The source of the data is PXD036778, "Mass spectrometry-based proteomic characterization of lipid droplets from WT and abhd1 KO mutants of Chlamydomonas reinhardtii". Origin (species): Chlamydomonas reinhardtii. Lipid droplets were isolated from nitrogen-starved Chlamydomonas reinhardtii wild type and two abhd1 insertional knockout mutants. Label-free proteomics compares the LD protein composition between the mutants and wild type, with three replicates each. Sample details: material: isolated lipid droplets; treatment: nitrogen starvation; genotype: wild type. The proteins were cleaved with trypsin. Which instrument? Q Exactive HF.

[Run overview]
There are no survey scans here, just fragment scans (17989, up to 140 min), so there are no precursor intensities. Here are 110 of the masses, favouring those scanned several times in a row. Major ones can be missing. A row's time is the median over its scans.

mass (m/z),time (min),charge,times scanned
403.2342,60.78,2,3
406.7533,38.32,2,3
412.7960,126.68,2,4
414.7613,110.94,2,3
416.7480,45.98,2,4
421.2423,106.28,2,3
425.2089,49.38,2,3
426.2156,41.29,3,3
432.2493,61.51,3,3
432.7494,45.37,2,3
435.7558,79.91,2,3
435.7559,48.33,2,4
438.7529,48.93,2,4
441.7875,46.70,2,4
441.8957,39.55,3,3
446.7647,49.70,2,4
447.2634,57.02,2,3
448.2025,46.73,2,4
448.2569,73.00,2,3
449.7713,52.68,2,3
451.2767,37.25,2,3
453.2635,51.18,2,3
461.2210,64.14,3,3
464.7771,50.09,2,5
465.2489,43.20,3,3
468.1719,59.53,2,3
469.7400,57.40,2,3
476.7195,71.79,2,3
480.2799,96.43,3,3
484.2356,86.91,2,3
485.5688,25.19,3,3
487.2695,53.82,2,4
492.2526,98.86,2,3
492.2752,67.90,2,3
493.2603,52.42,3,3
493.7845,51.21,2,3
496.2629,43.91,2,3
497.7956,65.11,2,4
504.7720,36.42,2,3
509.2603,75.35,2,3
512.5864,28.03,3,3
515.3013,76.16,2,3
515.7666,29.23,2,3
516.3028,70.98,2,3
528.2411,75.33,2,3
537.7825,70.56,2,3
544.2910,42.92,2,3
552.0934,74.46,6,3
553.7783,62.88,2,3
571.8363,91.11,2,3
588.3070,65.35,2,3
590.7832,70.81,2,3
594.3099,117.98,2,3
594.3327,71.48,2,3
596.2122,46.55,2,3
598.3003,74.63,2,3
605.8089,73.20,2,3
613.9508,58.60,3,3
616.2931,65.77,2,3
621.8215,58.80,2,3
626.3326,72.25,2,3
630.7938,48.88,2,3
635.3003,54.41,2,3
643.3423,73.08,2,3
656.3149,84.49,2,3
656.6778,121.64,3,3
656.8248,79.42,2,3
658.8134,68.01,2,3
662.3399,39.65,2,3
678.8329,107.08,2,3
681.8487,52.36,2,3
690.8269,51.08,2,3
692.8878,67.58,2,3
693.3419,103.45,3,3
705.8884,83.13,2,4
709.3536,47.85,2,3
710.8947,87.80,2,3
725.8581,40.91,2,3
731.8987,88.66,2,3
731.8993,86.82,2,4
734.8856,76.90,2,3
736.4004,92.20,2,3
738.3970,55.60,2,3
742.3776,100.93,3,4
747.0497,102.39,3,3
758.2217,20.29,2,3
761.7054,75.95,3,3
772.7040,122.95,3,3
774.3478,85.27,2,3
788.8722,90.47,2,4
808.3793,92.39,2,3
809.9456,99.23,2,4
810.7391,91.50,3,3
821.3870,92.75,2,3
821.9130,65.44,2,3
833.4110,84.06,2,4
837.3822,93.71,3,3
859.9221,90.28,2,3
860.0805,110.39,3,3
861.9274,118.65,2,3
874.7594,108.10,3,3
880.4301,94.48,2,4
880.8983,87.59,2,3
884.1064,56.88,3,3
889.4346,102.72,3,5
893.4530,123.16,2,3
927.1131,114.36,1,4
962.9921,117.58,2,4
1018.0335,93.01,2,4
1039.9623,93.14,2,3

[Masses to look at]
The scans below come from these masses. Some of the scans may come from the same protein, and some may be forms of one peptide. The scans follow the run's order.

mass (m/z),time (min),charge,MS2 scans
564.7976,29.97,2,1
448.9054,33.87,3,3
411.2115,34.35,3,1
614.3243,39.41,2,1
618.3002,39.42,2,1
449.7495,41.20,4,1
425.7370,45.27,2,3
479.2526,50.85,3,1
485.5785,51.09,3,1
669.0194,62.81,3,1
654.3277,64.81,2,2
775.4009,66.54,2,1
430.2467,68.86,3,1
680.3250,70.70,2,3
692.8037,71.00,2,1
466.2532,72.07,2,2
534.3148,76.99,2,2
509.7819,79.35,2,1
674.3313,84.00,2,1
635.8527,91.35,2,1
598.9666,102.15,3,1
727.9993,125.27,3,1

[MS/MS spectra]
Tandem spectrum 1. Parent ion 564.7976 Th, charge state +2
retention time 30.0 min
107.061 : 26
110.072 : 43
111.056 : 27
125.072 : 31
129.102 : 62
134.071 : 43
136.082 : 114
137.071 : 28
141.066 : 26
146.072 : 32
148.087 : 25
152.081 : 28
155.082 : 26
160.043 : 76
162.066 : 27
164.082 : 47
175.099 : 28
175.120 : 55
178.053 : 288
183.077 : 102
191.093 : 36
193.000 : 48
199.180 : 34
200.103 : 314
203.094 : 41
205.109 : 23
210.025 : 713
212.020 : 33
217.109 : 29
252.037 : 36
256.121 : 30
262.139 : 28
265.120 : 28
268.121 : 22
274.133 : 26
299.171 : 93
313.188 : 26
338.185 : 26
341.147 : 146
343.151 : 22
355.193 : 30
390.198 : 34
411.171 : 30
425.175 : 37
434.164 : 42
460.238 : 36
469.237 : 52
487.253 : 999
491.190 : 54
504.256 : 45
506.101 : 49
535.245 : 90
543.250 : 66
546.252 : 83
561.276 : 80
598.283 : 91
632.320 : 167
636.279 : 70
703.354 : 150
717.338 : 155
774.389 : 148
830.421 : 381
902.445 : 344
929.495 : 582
Interpreted peaks: y_2 at 262.139, y_4 at 390.198, y_5 at 487.253, y_7 at 717.338, y_8 at 830.421, y_9 at 929.495, b_2 at 200.103, b_3 at 299.171, y_1-H2O at 129.102, y_5-H2O at 469.237, y_6-H2O at 598.283, b_2-NH3 at 183.077, PG internal at 155.082, PGAD internal at 341.147
Possible peptides: {"AQVLTEPGADK": "99%"}
Source protein: SAC domain-containing protein (CHLRE_09g388750v5, A0A2K3DDN4)

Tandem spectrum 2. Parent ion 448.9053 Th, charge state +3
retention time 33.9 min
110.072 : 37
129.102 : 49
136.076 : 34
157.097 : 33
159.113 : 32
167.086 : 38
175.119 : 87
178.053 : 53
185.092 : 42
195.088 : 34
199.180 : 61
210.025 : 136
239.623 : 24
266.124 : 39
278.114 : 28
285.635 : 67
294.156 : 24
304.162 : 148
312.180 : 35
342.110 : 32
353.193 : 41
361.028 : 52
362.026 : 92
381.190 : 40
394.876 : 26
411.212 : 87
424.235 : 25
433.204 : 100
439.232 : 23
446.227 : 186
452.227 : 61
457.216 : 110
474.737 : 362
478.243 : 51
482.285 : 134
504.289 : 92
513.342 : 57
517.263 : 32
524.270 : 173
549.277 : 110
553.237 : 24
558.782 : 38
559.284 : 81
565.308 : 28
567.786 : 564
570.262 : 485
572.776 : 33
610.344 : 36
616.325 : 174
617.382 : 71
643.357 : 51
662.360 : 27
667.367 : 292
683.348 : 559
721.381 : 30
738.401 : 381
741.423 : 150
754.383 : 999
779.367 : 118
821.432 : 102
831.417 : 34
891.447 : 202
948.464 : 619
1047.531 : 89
Interpreted peaks: y_1 at 175.119, y_2 at 304.162, y_3 at 433.204, y_4 at 570.262, y_4²⁺ at 285.635, y_5 at 683.348, y_6 at 754.383, y_7 at 891.447, y_7²⁺ at 446.227, y_8 at 948.464, y_8²⁺ at 474.737, y_9 at 1047.531, y_9²⁺ at 524.270, y_10²⁺ at 567.786, y_11³⁺ at 411.212, b_7 at 662.360, y_4-NH3 at 553.237, y_10-H2O²⁺ at 558.782, VG-CO internal at 129.102, VG internal at 157.097, PS internal at 185.092, GH internal at 195.088, GHA internal at 266.124, VGH internal at 294.156, SVGH internal at 381.190, PSVGH internal at 478.243, PSVGHA internal at 549.277, immonium H at 110.072
Possible peptides: {"LPSVGHALHEER": "99%"}
Source protein: Betaine lipid synthase (BTA1, Q6DN05)

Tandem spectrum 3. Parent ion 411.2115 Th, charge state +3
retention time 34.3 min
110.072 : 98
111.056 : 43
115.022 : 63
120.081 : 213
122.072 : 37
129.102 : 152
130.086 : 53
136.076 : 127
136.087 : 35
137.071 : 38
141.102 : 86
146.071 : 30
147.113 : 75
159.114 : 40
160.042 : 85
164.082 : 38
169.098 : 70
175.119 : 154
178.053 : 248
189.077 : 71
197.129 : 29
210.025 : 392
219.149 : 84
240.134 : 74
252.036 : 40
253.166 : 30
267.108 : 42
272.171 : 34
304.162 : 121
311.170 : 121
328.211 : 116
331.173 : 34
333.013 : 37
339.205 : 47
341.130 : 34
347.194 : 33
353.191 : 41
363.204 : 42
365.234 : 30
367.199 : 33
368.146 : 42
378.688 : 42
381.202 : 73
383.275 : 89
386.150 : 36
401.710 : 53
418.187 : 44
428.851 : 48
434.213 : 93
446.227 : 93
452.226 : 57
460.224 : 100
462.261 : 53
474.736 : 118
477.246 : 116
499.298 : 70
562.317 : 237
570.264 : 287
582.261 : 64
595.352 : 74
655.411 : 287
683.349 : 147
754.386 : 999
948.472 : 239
Against scan 2, this peptide measures about 113.08 Da lighter. The peaks in common include scan 2's y_1, y_2, y_4, y_5, y_6, y_7²⁺, y_8 and y_8²⁺.
Interpreted peaks: y_1 at 175.119, y_2 at 304.162, y_4 at 570.264, y_5 at 683.349, y_6 at 754.386, y_7²⁺ at 446.227, y_8 at 948.472, y_8²⁺ at 474.736, immonium H at 110.072
Possible peptides: {"PSVGHALHEER": "99%"}
Source protein: Betaine lipid synthase (BTA1, Q6DN05)

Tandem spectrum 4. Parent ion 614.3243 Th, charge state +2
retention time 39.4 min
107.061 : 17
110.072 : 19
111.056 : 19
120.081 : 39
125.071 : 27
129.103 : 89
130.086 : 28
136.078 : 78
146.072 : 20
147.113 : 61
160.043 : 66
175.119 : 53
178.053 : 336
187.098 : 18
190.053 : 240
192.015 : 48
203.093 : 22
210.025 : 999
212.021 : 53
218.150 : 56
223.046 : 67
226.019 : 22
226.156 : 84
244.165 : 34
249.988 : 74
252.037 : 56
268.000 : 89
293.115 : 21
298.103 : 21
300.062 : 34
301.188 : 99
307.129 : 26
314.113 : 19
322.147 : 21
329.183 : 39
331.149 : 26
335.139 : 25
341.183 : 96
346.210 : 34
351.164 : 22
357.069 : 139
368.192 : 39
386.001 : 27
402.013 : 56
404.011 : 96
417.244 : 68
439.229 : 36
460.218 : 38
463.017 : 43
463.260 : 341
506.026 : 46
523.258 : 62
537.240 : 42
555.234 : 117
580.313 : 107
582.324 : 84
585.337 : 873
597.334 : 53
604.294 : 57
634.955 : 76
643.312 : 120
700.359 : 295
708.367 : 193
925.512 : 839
Interpreted peaks: y_1 at 147.113, y_2 at 218.150, y_3 at 346.210, y_4 at 417.244, y_6 at 585.337, y_7 at 700.359, y_9 at 925.512, y_9²⁺ at 463.260, b_1 at 190.053, b_5 at 643.312, y_1-H2O at 129.103, y_1-NH3 at 130.086, y_3-NH3 at 329.183, prec-CH4SO²⁺ at 582.324, PK internal at 226.156, PKD internal at 341.183, PAAQ internal at 368.192, PAAQA internal at 439.229, PKDPAA internal at 580.313
Possible peptides: {"[Acetyl]-M[Oxidation]LPKDPAAQAK": "99%"}
Source protein: Phosphate translocator protein (EZY14, A2PZC5)

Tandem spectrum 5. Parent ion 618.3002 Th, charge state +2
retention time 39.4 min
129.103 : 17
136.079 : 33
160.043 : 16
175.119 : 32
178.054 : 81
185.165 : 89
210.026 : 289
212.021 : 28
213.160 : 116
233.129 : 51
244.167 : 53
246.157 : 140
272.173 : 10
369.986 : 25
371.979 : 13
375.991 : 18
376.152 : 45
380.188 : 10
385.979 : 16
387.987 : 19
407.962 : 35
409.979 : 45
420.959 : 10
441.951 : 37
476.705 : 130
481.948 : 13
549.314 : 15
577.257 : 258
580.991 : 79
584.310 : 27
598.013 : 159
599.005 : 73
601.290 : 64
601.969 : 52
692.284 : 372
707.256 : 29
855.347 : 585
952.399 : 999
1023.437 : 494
Interpreted peaks: y_1 at 175.119, y_2 at 246.157, y_5 at 577.257, y_6 at 692.284, y_7 at 855.347, y_8 at 952.399, y_8²⁺ at 476.705, y_9 at 1023.437, b_2 at 213.160, a_2 at 185.165, PYD internal at 376.152, PYDSED internal at 707.256
Possible peptides: {"VLAPYDSEDAR": "99%"}
Source protein: Pyruvate dehydrogenase E1 component subunit beta (CHLRE_16g677026v5, A8JBC6)

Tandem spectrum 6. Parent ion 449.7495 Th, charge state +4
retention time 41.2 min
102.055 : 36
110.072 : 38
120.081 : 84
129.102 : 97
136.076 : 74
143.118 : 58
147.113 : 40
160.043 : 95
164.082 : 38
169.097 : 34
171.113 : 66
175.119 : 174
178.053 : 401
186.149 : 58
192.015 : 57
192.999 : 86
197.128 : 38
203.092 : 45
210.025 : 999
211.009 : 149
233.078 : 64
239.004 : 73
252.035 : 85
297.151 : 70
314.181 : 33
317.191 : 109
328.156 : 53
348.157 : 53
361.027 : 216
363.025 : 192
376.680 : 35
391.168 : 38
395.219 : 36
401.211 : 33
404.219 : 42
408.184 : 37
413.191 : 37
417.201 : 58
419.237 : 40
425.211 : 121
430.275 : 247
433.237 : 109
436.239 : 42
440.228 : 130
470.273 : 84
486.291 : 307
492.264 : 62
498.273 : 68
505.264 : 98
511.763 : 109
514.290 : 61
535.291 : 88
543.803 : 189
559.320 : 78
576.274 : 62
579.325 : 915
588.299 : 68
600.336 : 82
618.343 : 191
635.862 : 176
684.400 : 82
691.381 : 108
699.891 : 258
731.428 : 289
Interpreted peaks: y_1 at 175.119, y_3 at 317.191, y_4 at 430.275, y_5 at 559.320, y_8²⁺ at 486.291, y_9²⁺ at 543.803, y_10²⁺ at 579.325, y_11²⁺ at 635.862, y_12²⁺ at 699.891, y_9-NH3²⁺ at 535.291, y_12-NH3²⁺ at 691.381, a_2 at 171.113, PAQQ internal at 425.211, immonium E at 102.055
Possible peptides: {"TPAQQIADRQKELAAR": "99%"}
Source protein: ATP syntase-associated protein ASA1 (Asa1, Q85KI7)

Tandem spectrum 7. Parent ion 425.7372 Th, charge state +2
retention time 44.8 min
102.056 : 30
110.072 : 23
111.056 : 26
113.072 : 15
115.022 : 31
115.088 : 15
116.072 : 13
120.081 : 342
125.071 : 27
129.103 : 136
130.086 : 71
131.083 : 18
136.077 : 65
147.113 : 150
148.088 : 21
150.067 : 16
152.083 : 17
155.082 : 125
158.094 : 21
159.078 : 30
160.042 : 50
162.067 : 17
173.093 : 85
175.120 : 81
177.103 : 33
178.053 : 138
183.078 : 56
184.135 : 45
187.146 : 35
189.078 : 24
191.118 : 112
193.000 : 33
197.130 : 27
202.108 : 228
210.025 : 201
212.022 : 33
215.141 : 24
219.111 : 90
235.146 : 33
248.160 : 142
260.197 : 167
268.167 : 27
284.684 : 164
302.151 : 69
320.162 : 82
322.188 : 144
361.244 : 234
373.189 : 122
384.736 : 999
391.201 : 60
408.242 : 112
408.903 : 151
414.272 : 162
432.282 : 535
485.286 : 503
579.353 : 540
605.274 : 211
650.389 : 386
Interpreted peaks: y_1 at 147.113, y_2 at 260.197, y_3 at 361.244, y_4 at 432.282, y_5 at 579.353, y_6 at 650.389, y_1-H2O at 129.103, y_1-NH3 at 130.086, y_4-H2O at 414.272, b_2-H2O at 183.078, a_1 at 102.056, a_2 at 173.093, FAT-H2O internal at 302.151, FAT internal at 320.162, AFAT internal at 391.201, immonium F at 120.081
Possible peptides: {"EAAFATLK": "99%"}
Source protein: Betaine lipid synthase (BTA1, Q6DN05)

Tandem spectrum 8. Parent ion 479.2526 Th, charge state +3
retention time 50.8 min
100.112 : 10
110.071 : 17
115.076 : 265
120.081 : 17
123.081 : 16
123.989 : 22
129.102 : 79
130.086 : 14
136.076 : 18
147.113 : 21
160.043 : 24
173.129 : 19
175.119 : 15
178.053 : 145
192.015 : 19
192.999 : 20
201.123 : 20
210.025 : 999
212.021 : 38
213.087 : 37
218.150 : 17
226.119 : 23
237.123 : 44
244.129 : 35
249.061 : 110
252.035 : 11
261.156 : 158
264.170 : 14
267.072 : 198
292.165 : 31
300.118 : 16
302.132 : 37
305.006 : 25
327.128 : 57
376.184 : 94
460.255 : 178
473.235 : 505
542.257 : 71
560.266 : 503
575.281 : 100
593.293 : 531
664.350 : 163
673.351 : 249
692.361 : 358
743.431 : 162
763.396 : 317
Interpreted peaks: y_1 at 147.113, y_2 at 261.156, y_3 at 376.184, y_4 at 473.235, y_4²⁺ at 237.123, y_5 at 560.266, y_6 at 673.351, b_2 at 292.165, b_5 at 593.293, b_6 at 692.361, b_7 at 763.396, y_1-H2O at 129.102, y_1-NH3 at 130.086, y_2-NH3 at 244.129, y_5-H2O at 542.257, b_4-H2O at 460.255, b_5-H2O at 575.281, a_2 at 264.170, LS-CO internal at 173.129, LS internal at 201.123, PD internal at 213.087, SPD internal at 300.118, SVD internal at 302.132, PDN internal at 327.128, immonium Y at 136.076
Possible peptides: {"KYSVDVALSPDNK": "99%"}
Source protein: Uncharacterized protein (CHLRE_05g241950v5, A8I528)

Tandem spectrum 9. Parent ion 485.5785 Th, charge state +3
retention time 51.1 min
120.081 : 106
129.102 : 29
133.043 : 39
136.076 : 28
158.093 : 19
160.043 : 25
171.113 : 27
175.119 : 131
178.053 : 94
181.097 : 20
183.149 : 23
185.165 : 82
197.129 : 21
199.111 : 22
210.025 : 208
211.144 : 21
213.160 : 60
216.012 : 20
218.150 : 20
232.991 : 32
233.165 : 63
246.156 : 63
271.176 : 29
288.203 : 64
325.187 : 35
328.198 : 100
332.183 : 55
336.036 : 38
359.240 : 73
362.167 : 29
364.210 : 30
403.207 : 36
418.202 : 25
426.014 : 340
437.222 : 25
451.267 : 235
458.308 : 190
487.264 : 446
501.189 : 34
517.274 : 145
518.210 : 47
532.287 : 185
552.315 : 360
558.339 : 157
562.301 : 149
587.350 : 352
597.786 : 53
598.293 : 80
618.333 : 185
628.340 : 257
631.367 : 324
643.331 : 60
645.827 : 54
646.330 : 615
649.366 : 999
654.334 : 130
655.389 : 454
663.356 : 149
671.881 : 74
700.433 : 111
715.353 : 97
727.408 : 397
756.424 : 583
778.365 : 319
Interpreted peaks: y_1 at 175.119, y_2 at 288.203, y_3 at 451.267, y_4 at 552.315, y_5 at 649.366, y_5²⁺ at 325.187, y_9²⁺ at 597.786, y_10²⁺ at 654.334, b_4 at 532.287, b_5 at 646.330, y_1-NH3 at 158.093, y_2-NH3 at 271.176, a_2 at 233.165, a_5 at 618.333, immonium F at 120.081, immonium C(cam) at 133.043, immonium Y at 136.076
Possible peptides: {"FLRDNC[Carbamidomethyl]PTYLR": "99%"}
Source protein: Betaine lipid synthase (BTA1, Q6DN05)

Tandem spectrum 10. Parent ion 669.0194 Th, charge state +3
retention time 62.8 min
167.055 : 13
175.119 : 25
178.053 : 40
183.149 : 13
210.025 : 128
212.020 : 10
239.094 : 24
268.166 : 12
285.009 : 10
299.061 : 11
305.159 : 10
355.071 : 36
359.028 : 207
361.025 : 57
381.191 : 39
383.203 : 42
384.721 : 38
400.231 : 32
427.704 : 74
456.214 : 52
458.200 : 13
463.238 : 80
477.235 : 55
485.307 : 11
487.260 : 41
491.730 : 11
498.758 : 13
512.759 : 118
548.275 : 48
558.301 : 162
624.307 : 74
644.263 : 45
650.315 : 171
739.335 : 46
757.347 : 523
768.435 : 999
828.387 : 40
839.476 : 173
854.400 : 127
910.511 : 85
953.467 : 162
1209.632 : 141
Interpreted peaks: y_1 at 175.119, y_3 at 400.231, y_4 at 487.260, y_5 at 558.301, y_7 at 768.435, y_7²⁺ at 384.721, y_8 at 839.476, y_9 at 910.511, b_7 at 757.347, b_8 at 854.400, b_8²⁺ at 427.704, b_9 at 953.467, b_9²⁺ at 477.235, b_10²⁺ at 512.759, b_11²⁺ at 548.275, y_3-NH3 at 383.203, b_6-H2O at 624.307, b_7-H2O at 739.335, PVA internal at 268.166, ADRD internal at 458.200
Possible peptides: {"IADRDADPVAAAAPLASPQR": "99%"}
Source protein: SAC domain-containing protein (CHLRE_09g388750v5, A0A2K3DDN4)

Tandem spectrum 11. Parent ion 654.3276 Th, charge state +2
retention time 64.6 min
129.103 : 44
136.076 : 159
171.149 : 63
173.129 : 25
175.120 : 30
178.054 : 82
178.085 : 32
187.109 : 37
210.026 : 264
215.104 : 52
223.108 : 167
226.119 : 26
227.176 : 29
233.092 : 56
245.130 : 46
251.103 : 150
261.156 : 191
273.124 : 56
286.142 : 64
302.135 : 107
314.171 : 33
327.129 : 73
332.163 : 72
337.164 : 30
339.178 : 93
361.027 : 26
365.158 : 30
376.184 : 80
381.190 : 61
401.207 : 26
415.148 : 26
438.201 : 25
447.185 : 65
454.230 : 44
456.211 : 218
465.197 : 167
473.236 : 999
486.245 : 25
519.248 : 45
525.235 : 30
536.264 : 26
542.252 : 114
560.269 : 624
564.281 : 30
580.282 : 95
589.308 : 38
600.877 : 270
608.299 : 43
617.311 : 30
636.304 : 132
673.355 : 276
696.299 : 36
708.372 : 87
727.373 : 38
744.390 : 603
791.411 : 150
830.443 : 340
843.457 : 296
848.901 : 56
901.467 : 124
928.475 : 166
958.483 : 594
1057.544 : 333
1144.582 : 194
Against scan 8, this peptide measures about 128.10 Da lighter. The peaks in common include scan 8's y_2, y_3, y_4, y_5 and y_6. Shifted by that mass: scan 8's b_5 to 465.197 (b_4 here).
Interpreted peaks: y_2 at 261.156, y_3 at 376.184, y_4 at 473.236, y_5 at 560.269, y_6 at 673.355, y_7 at 744.390, y_8 at 843.457, y_9 at 958.483, y_10 at 1057.544, y_11 at 1144.582, b_2 at 251.103, b_4 at 465.197, y_1-H2O at 129.103, y_4-NH3 at 456.211, y_5-H2O at 542.252, y_11-NH3²⁺ at 564.281, b_2-H2O at 233.092, b_3-H2O at 332.163, b_4-H2O at 447.185, a_2 at 223.108, SV internal at 187.109, VD internal at 215.104, DVA internal at 286.142, SVD internal at 302.135, VDV internal at 314.171, PDN internal at 327.129, immonium Y at 136.076
Possible peptides: {"YSVDVALSPDNK": "99%"}
Source protein: Uncharacterized protein (CHLRE_05g241950v5, A8I528)

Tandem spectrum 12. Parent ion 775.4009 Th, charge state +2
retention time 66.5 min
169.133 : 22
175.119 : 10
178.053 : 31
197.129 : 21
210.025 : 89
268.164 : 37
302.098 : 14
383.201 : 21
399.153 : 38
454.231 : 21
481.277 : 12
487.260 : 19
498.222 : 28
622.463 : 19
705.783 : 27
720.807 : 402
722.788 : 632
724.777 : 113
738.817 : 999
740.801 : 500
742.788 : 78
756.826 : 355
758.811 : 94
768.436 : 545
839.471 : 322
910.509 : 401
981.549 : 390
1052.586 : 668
Relative to scan 10, the neutral mass is about 455.25 Da lighter. Shared peaks include that scan's y_1, y_4, y_7, y_8 and y_9. Shifted by that mass: that scan's b_7 to 302.098 (b_3 here), b_8 to 399.153 (b_4 here), b_9 to 498.222 (b_5 here).
Interpreted peaks: y_1 at 175.119, y_4 at 487.260, y_7 at 768.436, y_8 at 839.471, y_9 at 910.509, y_10 at 981.549, y_11 at 1052.586, b_3 at 302.098, b_4 at 399.153, b_5 at 498.222, y_3-NH3 at 383.201, PV-CO internal at 169.133, PV internal at 197.129, PVA internal at 268.164, PVAAAA internal at 481.277
Possible peptides: {"DADPVAAAAPLASPQR": "99%"}
Source protein: SAC domain-containing protein (CHLRE_09g388750v5, A0A2K3DDN4)

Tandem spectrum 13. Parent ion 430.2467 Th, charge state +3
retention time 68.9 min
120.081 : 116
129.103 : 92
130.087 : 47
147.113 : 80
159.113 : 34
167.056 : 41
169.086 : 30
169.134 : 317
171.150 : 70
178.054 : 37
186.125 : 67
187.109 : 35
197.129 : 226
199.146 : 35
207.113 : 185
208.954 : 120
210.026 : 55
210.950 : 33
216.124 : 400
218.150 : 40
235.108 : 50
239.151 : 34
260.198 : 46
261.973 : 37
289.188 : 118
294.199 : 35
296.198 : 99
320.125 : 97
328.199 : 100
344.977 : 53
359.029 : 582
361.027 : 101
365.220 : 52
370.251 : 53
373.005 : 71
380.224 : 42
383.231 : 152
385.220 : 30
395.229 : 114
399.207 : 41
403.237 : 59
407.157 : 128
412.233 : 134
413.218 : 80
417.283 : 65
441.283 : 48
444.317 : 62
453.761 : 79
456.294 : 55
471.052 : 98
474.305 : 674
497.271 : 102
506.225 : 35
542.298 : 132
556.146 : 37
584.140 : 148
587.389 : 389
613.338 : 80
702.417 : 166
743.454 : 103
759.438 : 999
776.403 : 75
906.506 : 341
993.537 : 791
Interpreted peaks: y_1 at 147.113, y_2 at 218.150, y_3 at 289.188, y_4 at 417.283, y_5 at 474.305, y_6 at 587.389, y_6²⁺ at 294.199, y_7 at 702.417, y_8 at 759.438, y_8²⁺ at 380.224, y_9 at 906.506, y_9²⁺ at 453.761, y_10 at 993.537, y_10²⁺ at 497.271, b_2 at 197.129, b_3 at 296.198, b_4 at 383.231, y_1-H2O at 129.103, y_1-NH3 at 130.087, b_4-H2O at 365.220, a_2 at 169.134, VS-CO internal at 159.113, VV-CO internal at 171.150, GK internal at 186.125, VS internal at 187.109, VV internal at 199.146, SF-CO internal at 207.113, SF internal at 235.108, FGD internal at 320.125, GKAA internal at 328.199, SFGD internal at 407.157, immonium F at 120.081
Possible peptides: {"PVVSFGDIGKAAK": "99%"}
Source protein: Uncharacterized protein (CHLRE_05g241950v5, A8I528)

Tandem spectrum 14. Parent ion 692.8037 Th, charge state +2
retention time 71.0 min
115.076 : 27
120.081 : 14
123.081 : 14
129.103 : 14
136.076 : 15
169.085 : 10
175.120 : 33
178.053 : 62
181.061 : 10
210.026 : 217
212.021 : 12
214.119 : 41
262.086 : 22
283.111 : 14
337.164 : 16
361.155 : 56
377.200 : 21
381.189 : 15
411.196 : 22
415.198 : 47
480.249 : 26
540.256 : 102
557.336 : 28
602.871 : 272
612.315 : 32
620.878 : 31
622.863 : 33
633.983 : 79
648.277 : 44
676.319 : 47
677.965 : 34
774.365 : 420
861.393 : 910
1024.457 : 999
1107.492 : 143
Interpreted peaks: y_1 at 175.120, y_3 at 377.200, y_4 at 540.256, y_6 at 774.365, y_7 at 861.393, y_8 at 1024.457, b_2 at 214.119, b_3 at 361.155, y_9-CH4SO at 1107.492, NM[Oxidation] internal at 262.086, immonium F at 120.081, immonium Y at 136.076
Possible peptides: {"VNM[Oxidation]YSSFYMAR": "99%"}
Source protein: Betaine lipid synthase (BTA1, Q6DN05)

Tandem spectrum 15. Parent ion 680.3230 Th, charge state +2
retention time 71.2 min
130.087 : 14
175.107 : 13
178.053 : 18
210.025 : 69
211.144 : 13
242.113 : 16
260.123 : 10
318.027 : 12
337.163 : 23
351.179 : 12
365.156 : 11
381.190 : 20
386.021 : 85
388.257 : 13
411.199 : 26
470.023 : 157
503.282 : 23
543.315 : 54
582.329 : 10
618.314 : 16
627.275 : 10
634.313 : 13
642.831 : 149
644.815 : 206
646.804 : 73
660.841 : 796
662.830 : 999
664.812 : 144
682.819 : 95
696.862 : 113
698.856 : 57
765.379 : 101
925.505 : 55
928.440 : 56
Interpreted peaks: y_3 at 388.257, y_4 at 503.282, y_5 at 618.314, y_6 at 765.379, y_7 at 928.440, b_3 at 260.123, y_1-NH3 at 130.087, b_3-H2O at 242.113, a_2 at 175.107
Possible peptides: {"TTGATYFDDLQK": "90%"}
Source protein: Photosystem I reaction center subunit V, chloroplastic (PSAG, P14224)

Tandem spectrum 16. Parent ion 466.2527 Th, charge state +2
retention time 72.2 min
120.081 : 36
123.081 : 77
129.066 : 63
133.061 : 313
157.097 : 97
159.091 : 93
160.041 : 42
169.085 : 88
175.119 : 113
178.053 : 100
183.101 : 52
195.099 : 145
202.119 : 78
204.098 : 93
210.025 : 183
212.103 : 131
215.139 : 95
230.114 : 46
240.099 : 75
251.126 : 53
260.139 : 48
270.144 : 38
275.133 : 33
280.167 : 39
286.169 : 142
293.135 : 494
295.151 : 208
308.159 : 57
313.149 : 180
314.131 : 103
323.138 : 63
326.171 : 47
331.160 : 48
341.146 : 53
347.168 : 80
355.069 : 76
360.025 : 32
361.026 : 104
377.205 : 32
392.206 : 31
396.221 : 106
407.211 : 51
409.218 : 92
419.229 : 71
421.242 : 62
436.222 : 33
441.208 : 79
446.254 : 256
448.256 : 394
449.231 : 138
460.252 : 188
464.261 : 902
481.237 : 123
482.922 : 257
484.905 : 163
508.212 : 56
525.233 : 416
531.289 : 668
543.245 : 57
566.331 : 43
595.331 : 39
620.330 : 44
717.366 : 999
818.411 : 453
Interpreted peaks: y_1 at 175.119, y_3 at 347.168, y_4 at 460.252, y_5 at 531.289, y_6 at 717.366, y_7 at 818.411, b_2 at 215.139, immonium W at 159.091
Possible peptides: {"ITWAIGDR": "99%"}
Source protein: NADH-ubiquinone oxidoreductase chain 5 (ND5, P08739)

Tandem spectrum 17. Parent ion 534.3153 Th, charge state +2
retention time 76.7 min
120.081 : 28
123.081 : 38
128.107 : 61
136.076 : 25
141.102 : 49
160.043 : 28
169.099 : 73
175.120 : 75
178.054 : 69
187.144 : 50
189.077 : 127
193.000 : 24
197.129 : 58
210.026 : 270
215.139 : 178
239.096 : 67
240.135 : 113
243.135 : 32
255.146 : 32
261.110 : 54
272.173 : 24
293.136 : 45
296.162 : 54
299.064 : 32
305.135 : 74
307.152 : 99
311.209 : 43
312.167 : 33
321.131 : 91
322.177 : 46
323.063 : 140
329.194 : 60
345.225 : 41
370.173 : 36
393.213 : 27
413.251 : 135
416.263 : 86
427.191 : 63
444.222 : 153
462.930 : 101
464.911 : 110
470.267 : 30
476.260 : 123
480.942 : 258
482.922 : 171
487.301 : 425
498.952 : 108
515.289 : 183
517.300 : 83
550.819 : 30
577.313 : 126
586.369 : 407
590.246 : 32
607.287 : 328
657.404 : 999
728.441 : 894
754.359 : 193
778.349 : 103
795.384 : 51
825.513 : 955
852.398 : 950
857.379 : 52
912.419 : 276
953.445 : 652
Interpreted peaks: y_1 at 175.120, y_3 at 345.225, y_4 at 416.263, y_5 at 487.301, y_6 at 586.369, y_7 at 657.404, y_8 at 728.441, y_9²⁺ at 413.251, b_2 at 243.135, b_3-H2O at 322.177, b_4-H2O at 393.213, a_2 at 215.139, PAA internal at 240.135
Possible peptides: {"ELPAAVAAGLR": "99%"}
Source protein: 1-alkyl-2-acetylglycerophosphocholine esterase (CHLRE_12g505400v5, A0A2K3D2Z9)

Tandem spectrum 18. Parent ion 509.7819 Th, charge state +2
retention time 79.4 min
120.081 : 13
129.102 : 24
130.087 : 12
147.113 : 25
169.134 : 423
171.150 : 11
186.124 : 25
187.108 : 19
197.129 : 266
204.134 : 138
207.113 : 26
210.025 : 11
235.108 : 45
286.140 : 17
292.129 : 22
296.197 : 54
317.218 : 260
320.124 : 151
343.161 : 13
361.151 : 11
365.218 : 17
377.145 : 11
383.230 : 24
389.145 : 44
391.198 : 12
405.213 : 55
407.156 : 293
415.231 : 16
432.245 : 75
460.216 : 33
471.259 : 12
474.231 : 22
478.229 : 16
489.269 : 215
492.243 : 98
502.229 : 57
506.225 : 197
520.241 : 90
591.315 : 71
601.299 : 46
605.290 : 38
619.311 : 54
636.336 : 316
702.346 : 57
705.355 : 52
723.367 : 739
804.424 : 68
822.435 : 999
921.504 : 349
Relative to scan 13, the neutral mass is about 270.17 Da lighter. The peaks in common include scan 13's b_2, b_3, b_4 and y_1. Shifted by that mass: scan 13's y_5 to 204.134 (y_2 here), y_6 to 317.218 (y_3 here), y_7 to 432.245 (y_4 here), y_8 to 489.269 (y_5 here), y_9 to 636.336 (y_6 here).
Interpreted peaks: y_1 at 147.113, y_2 at 204.134, y_3 at 317.218, y_4 at 432.245, y_5 at 489.269, y_6 at 636.336, y_7 at 723.367, y_8 at 822.435, y_9 at 921.504, b_2 at 197.129, b_3 at 296.197, b_4 at 383.230, b_7 at 702.346, y_1-H2O at 129.102, y_1-NH3 at 130.087, y_2-H2O at 186.124, y_2-NH3 at 187.108, y_5-H2O at 471.259, y_6-NH3 at 619.311, y_7-H2O at 705.355, y_8-H2O at 804.424, b_4-H2O at 365.218, a_2 at 169.134, SF-CO internal at 207.113, SF internal at 235.108, GDI internal at 286.140, SFG internal at 292.129, FGD internal at 320.124, GDIG internal at 343.161, VSFG internal at 391.198, SFGD internal at 407.156, immonium F at 120.081
Possible peptides: {"PVVSFGDIGK": "99%"}
Source protein: Uncharacterized protein (CHLRE_05g241950v5, A8I528)

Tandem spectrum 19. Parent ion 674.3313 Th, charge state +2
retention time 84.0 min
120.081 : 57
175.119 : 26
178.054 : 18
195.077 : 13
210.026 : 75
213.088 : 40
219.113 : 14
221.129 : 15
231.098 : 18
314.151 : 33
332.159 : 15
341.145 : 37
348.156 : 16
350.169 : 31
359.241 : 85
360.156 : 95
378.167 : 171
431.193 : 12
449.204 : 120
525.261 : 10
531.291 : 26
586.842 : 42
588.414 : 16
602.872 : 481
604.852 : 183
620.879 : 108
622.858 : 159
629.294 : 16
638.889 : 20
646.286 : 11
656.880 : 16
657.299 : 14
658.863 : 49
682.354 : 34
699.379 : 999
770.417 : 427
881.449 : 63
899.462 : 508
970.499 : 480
Interpreted peaks: y_1 at 175.119, y_3 at 359.241, y_5 at 531.291, y_7 at 699.379, y_8 at 770.417, y_9 at 899.462, y_10 at 970.499, b_2 at 231.098, b_3 at 378.167, b_4 at 449.204, y_7-NH3 at 682.354, y_9-H2O at 881.449, b_2-H2O at 213.088, b_3-H2O at 360.156, b_4-H2O at 431.193, a_3 at 350.169, FA internal at 219.113, PAGD internal at 341.145, FAE internal at 348.156, immonium F at 120.081
Possible peptides: {"[Acetyl]-STFAEAPAGDLAR": "99%"}
Source protein: Cytochrome c (CYC1, P15451)

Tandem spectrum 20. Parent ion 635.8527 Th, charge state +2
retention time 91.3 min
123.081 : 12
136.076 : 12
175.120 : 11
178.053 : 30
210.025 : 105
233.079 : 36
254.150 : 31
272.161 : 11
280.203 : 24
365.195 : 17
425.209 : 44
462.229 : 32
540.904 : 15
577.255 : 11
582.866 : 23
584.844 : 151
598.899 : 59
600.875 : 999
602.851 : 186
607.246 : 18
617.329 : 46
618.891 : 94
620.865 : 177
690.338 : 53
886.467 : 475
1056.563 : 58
Interpreted peaks: y_1 at 175.120, y_4 at 462.229, y_5 at 577.255, y_6 at 690.338, y_8 at 886.467, y_10 at 1056.563, b_3 at 272.161, b_3-H2O at 254.150
Possible peptides: {"ITGLPVLDTEGR": "99%"}
Source protein: CBS domain-containing protein (CHLRE_09g405800v5, A8J820)

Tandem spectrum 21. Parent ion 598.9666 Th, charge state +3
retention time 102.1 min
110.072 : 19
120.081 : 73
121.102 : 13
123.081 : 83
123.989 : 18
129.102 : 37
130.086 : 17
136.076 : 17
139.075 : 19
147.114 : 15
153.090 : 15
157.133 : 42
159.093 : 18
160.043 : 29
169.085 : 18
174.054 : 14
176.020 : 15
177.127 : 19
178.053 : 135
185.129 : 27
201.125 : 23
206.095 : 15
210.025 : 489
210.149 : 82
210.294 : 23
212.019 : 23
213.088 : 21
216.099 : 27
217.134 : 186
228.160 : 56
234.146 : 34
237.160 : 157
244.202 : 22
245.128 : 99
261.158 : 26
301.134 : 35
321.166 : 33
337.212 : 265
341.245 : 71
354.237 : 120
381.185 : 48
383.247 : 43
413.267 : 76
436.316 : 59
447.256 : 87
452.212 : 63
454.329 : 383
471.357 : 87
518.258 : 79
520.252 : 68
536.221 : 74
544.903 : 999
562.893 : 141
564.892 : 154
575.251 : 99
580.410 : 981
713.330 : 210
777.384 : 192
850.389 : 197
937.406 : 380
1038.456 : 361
Interpreted peaks: y_1 at 147.114, y_2 at 234.146, y_3 at 452.212, y_5 at 713.330, y_6 at 850.389, y_7 at 937.406, y_8 at 1038.456, b_2 at 185.129, y_1-H2O at 129.102, y_1-NH3 at 130.086, y_9-NH3²⁺ at 575.251, a_2 at 157.133, immonium H at 110.072, immonium F at 120.081, immonium W at 159.093
Possible peptides: {"LAPFLSQTSHNFW[Dioxidation]SK": "90%"}
Source protein: Betaine lipid synthase (BTA1, Q6DN05)

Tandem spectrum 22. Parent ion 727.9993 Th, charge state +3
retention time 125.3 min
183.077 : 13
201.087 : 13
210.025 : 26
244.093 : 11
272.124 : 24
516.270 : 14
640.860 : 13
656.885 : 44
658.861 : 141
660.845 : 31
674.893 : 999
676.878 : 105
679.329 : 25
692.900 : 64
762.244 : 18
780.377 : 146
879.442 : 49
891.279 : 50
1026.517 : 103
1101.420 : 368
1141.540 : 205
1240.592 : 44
Interpreted peaks: y_4 at 516.270, y_5 at 679.329, y_6 at 780.377, y_7 at 879.442, y_8 at 1026.517, y_9 at 1141.540, y_10 at 1240.592, b_2 at 201.087, b_3 at 272.124, b_2-H2O at 183.077
Possible peptides: {"[Acetyl]-SAAEQGSGPDVDFVTYFGHR": "90%"}
Source protein: Thioredoxin domain-containing protein (CHLRE_16g647534v5, A0A2K3CSL7)

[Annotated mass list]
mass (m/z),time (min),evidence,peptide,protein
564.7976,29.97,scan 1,AQVLTEPGADK,SAC domain-containing protein (A0A2K3DDN4)
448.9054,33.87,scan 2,LPSVGHALHEER,BTA1
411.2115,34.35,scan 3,PSVGHALHEER,BTA1
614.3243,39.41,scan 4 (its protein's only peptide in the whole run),[Acetyl]-M[Oxidation]LPKDPAAQAK,EZY14 (rests on one peptide)
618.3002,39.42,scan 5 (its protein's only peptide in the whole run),VLAPYDSEDAR,Pyruvate dehydrogenase E1 component subunit beta (A8JBC6) (rests on one peptide)
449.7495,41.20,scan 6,TPAQQIADRQKELAAR,Asa1
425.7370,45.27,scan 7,EAAFATLK,BTA1
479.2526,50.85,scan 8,KYSVDVALSPDNK,Uncharacterized protein (A8I528)
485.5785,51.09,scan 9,FLRDNC[Carbamidomethyl]PTYLR,BTA1
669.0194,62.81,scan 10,IADRDADPVAAAAPLASPQR,SAC domain-containing protein (A0A2K3DDN4)
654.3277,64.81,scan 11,YSVDVALSPDNK,Uncharacterized protein (A8I528)
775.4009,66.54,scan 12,DADPVAAAAPLASPQR,SAC domain-containing protein (A0A2K3DDN4)
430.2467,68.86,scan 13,PVVSFGDIGKAAK,Uncharacterized protein (A8I528)
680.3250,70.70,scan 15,TTGATYFDDLQK,PSAG
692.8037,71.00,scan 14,VNM[Oxidation]YSSFYMAR,BTA1
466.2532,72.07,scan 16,ITWAIGDR,ND5
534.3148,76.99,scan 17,ELPAAVAAGLR,1-alkyl-2-acetylglycerophosphocholine esterase (A0A2K3D2Z9)
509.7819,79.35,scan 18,PVVSFGDIGK,Uncharacterized protein (A8I528)
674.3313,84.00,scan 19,[Acetyl]-STFAEAPAGDLAR,CYC1
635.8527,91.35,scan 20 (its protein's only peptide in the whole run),ITGLPVLDTEGR,CBS domain-containing protein (A8J820) (rests on one peptide)
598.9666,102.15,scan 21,LAPFLSQTSHNFW[Dioxidation]SK,BTA1
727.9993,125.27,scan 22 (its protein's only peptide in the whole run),[Acetyl]-SAAEQGSGPDVDFVTYFGHR,Thioredoxin domain-containing protein (A0A2K3CSL7) (rests on one peptide)

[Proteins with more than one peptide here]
- Scans 1, 10 and 12: 3 peptides of SAC domain-containing protein (CHLRE_09g388750v5, A0A2K3DDN4). These scans cover residues 101-111 and 150-169 of its 640 residues.
- Scans 2, 3, 7, 9, 14 and 21: 6 peptides of Betaine lipid synthase (BTA1, Q6DN05). These scans cover residues 270-281, 385-399, 537-555 and 648-658 of its 666 residues.
- Scans 8, 11, 13 and 18: 4 peptides of Uncharacterized protein (CHLRE_05g241950v5, A8I528). These scans cover residues 2-14 and 67-79 of its 276 residues.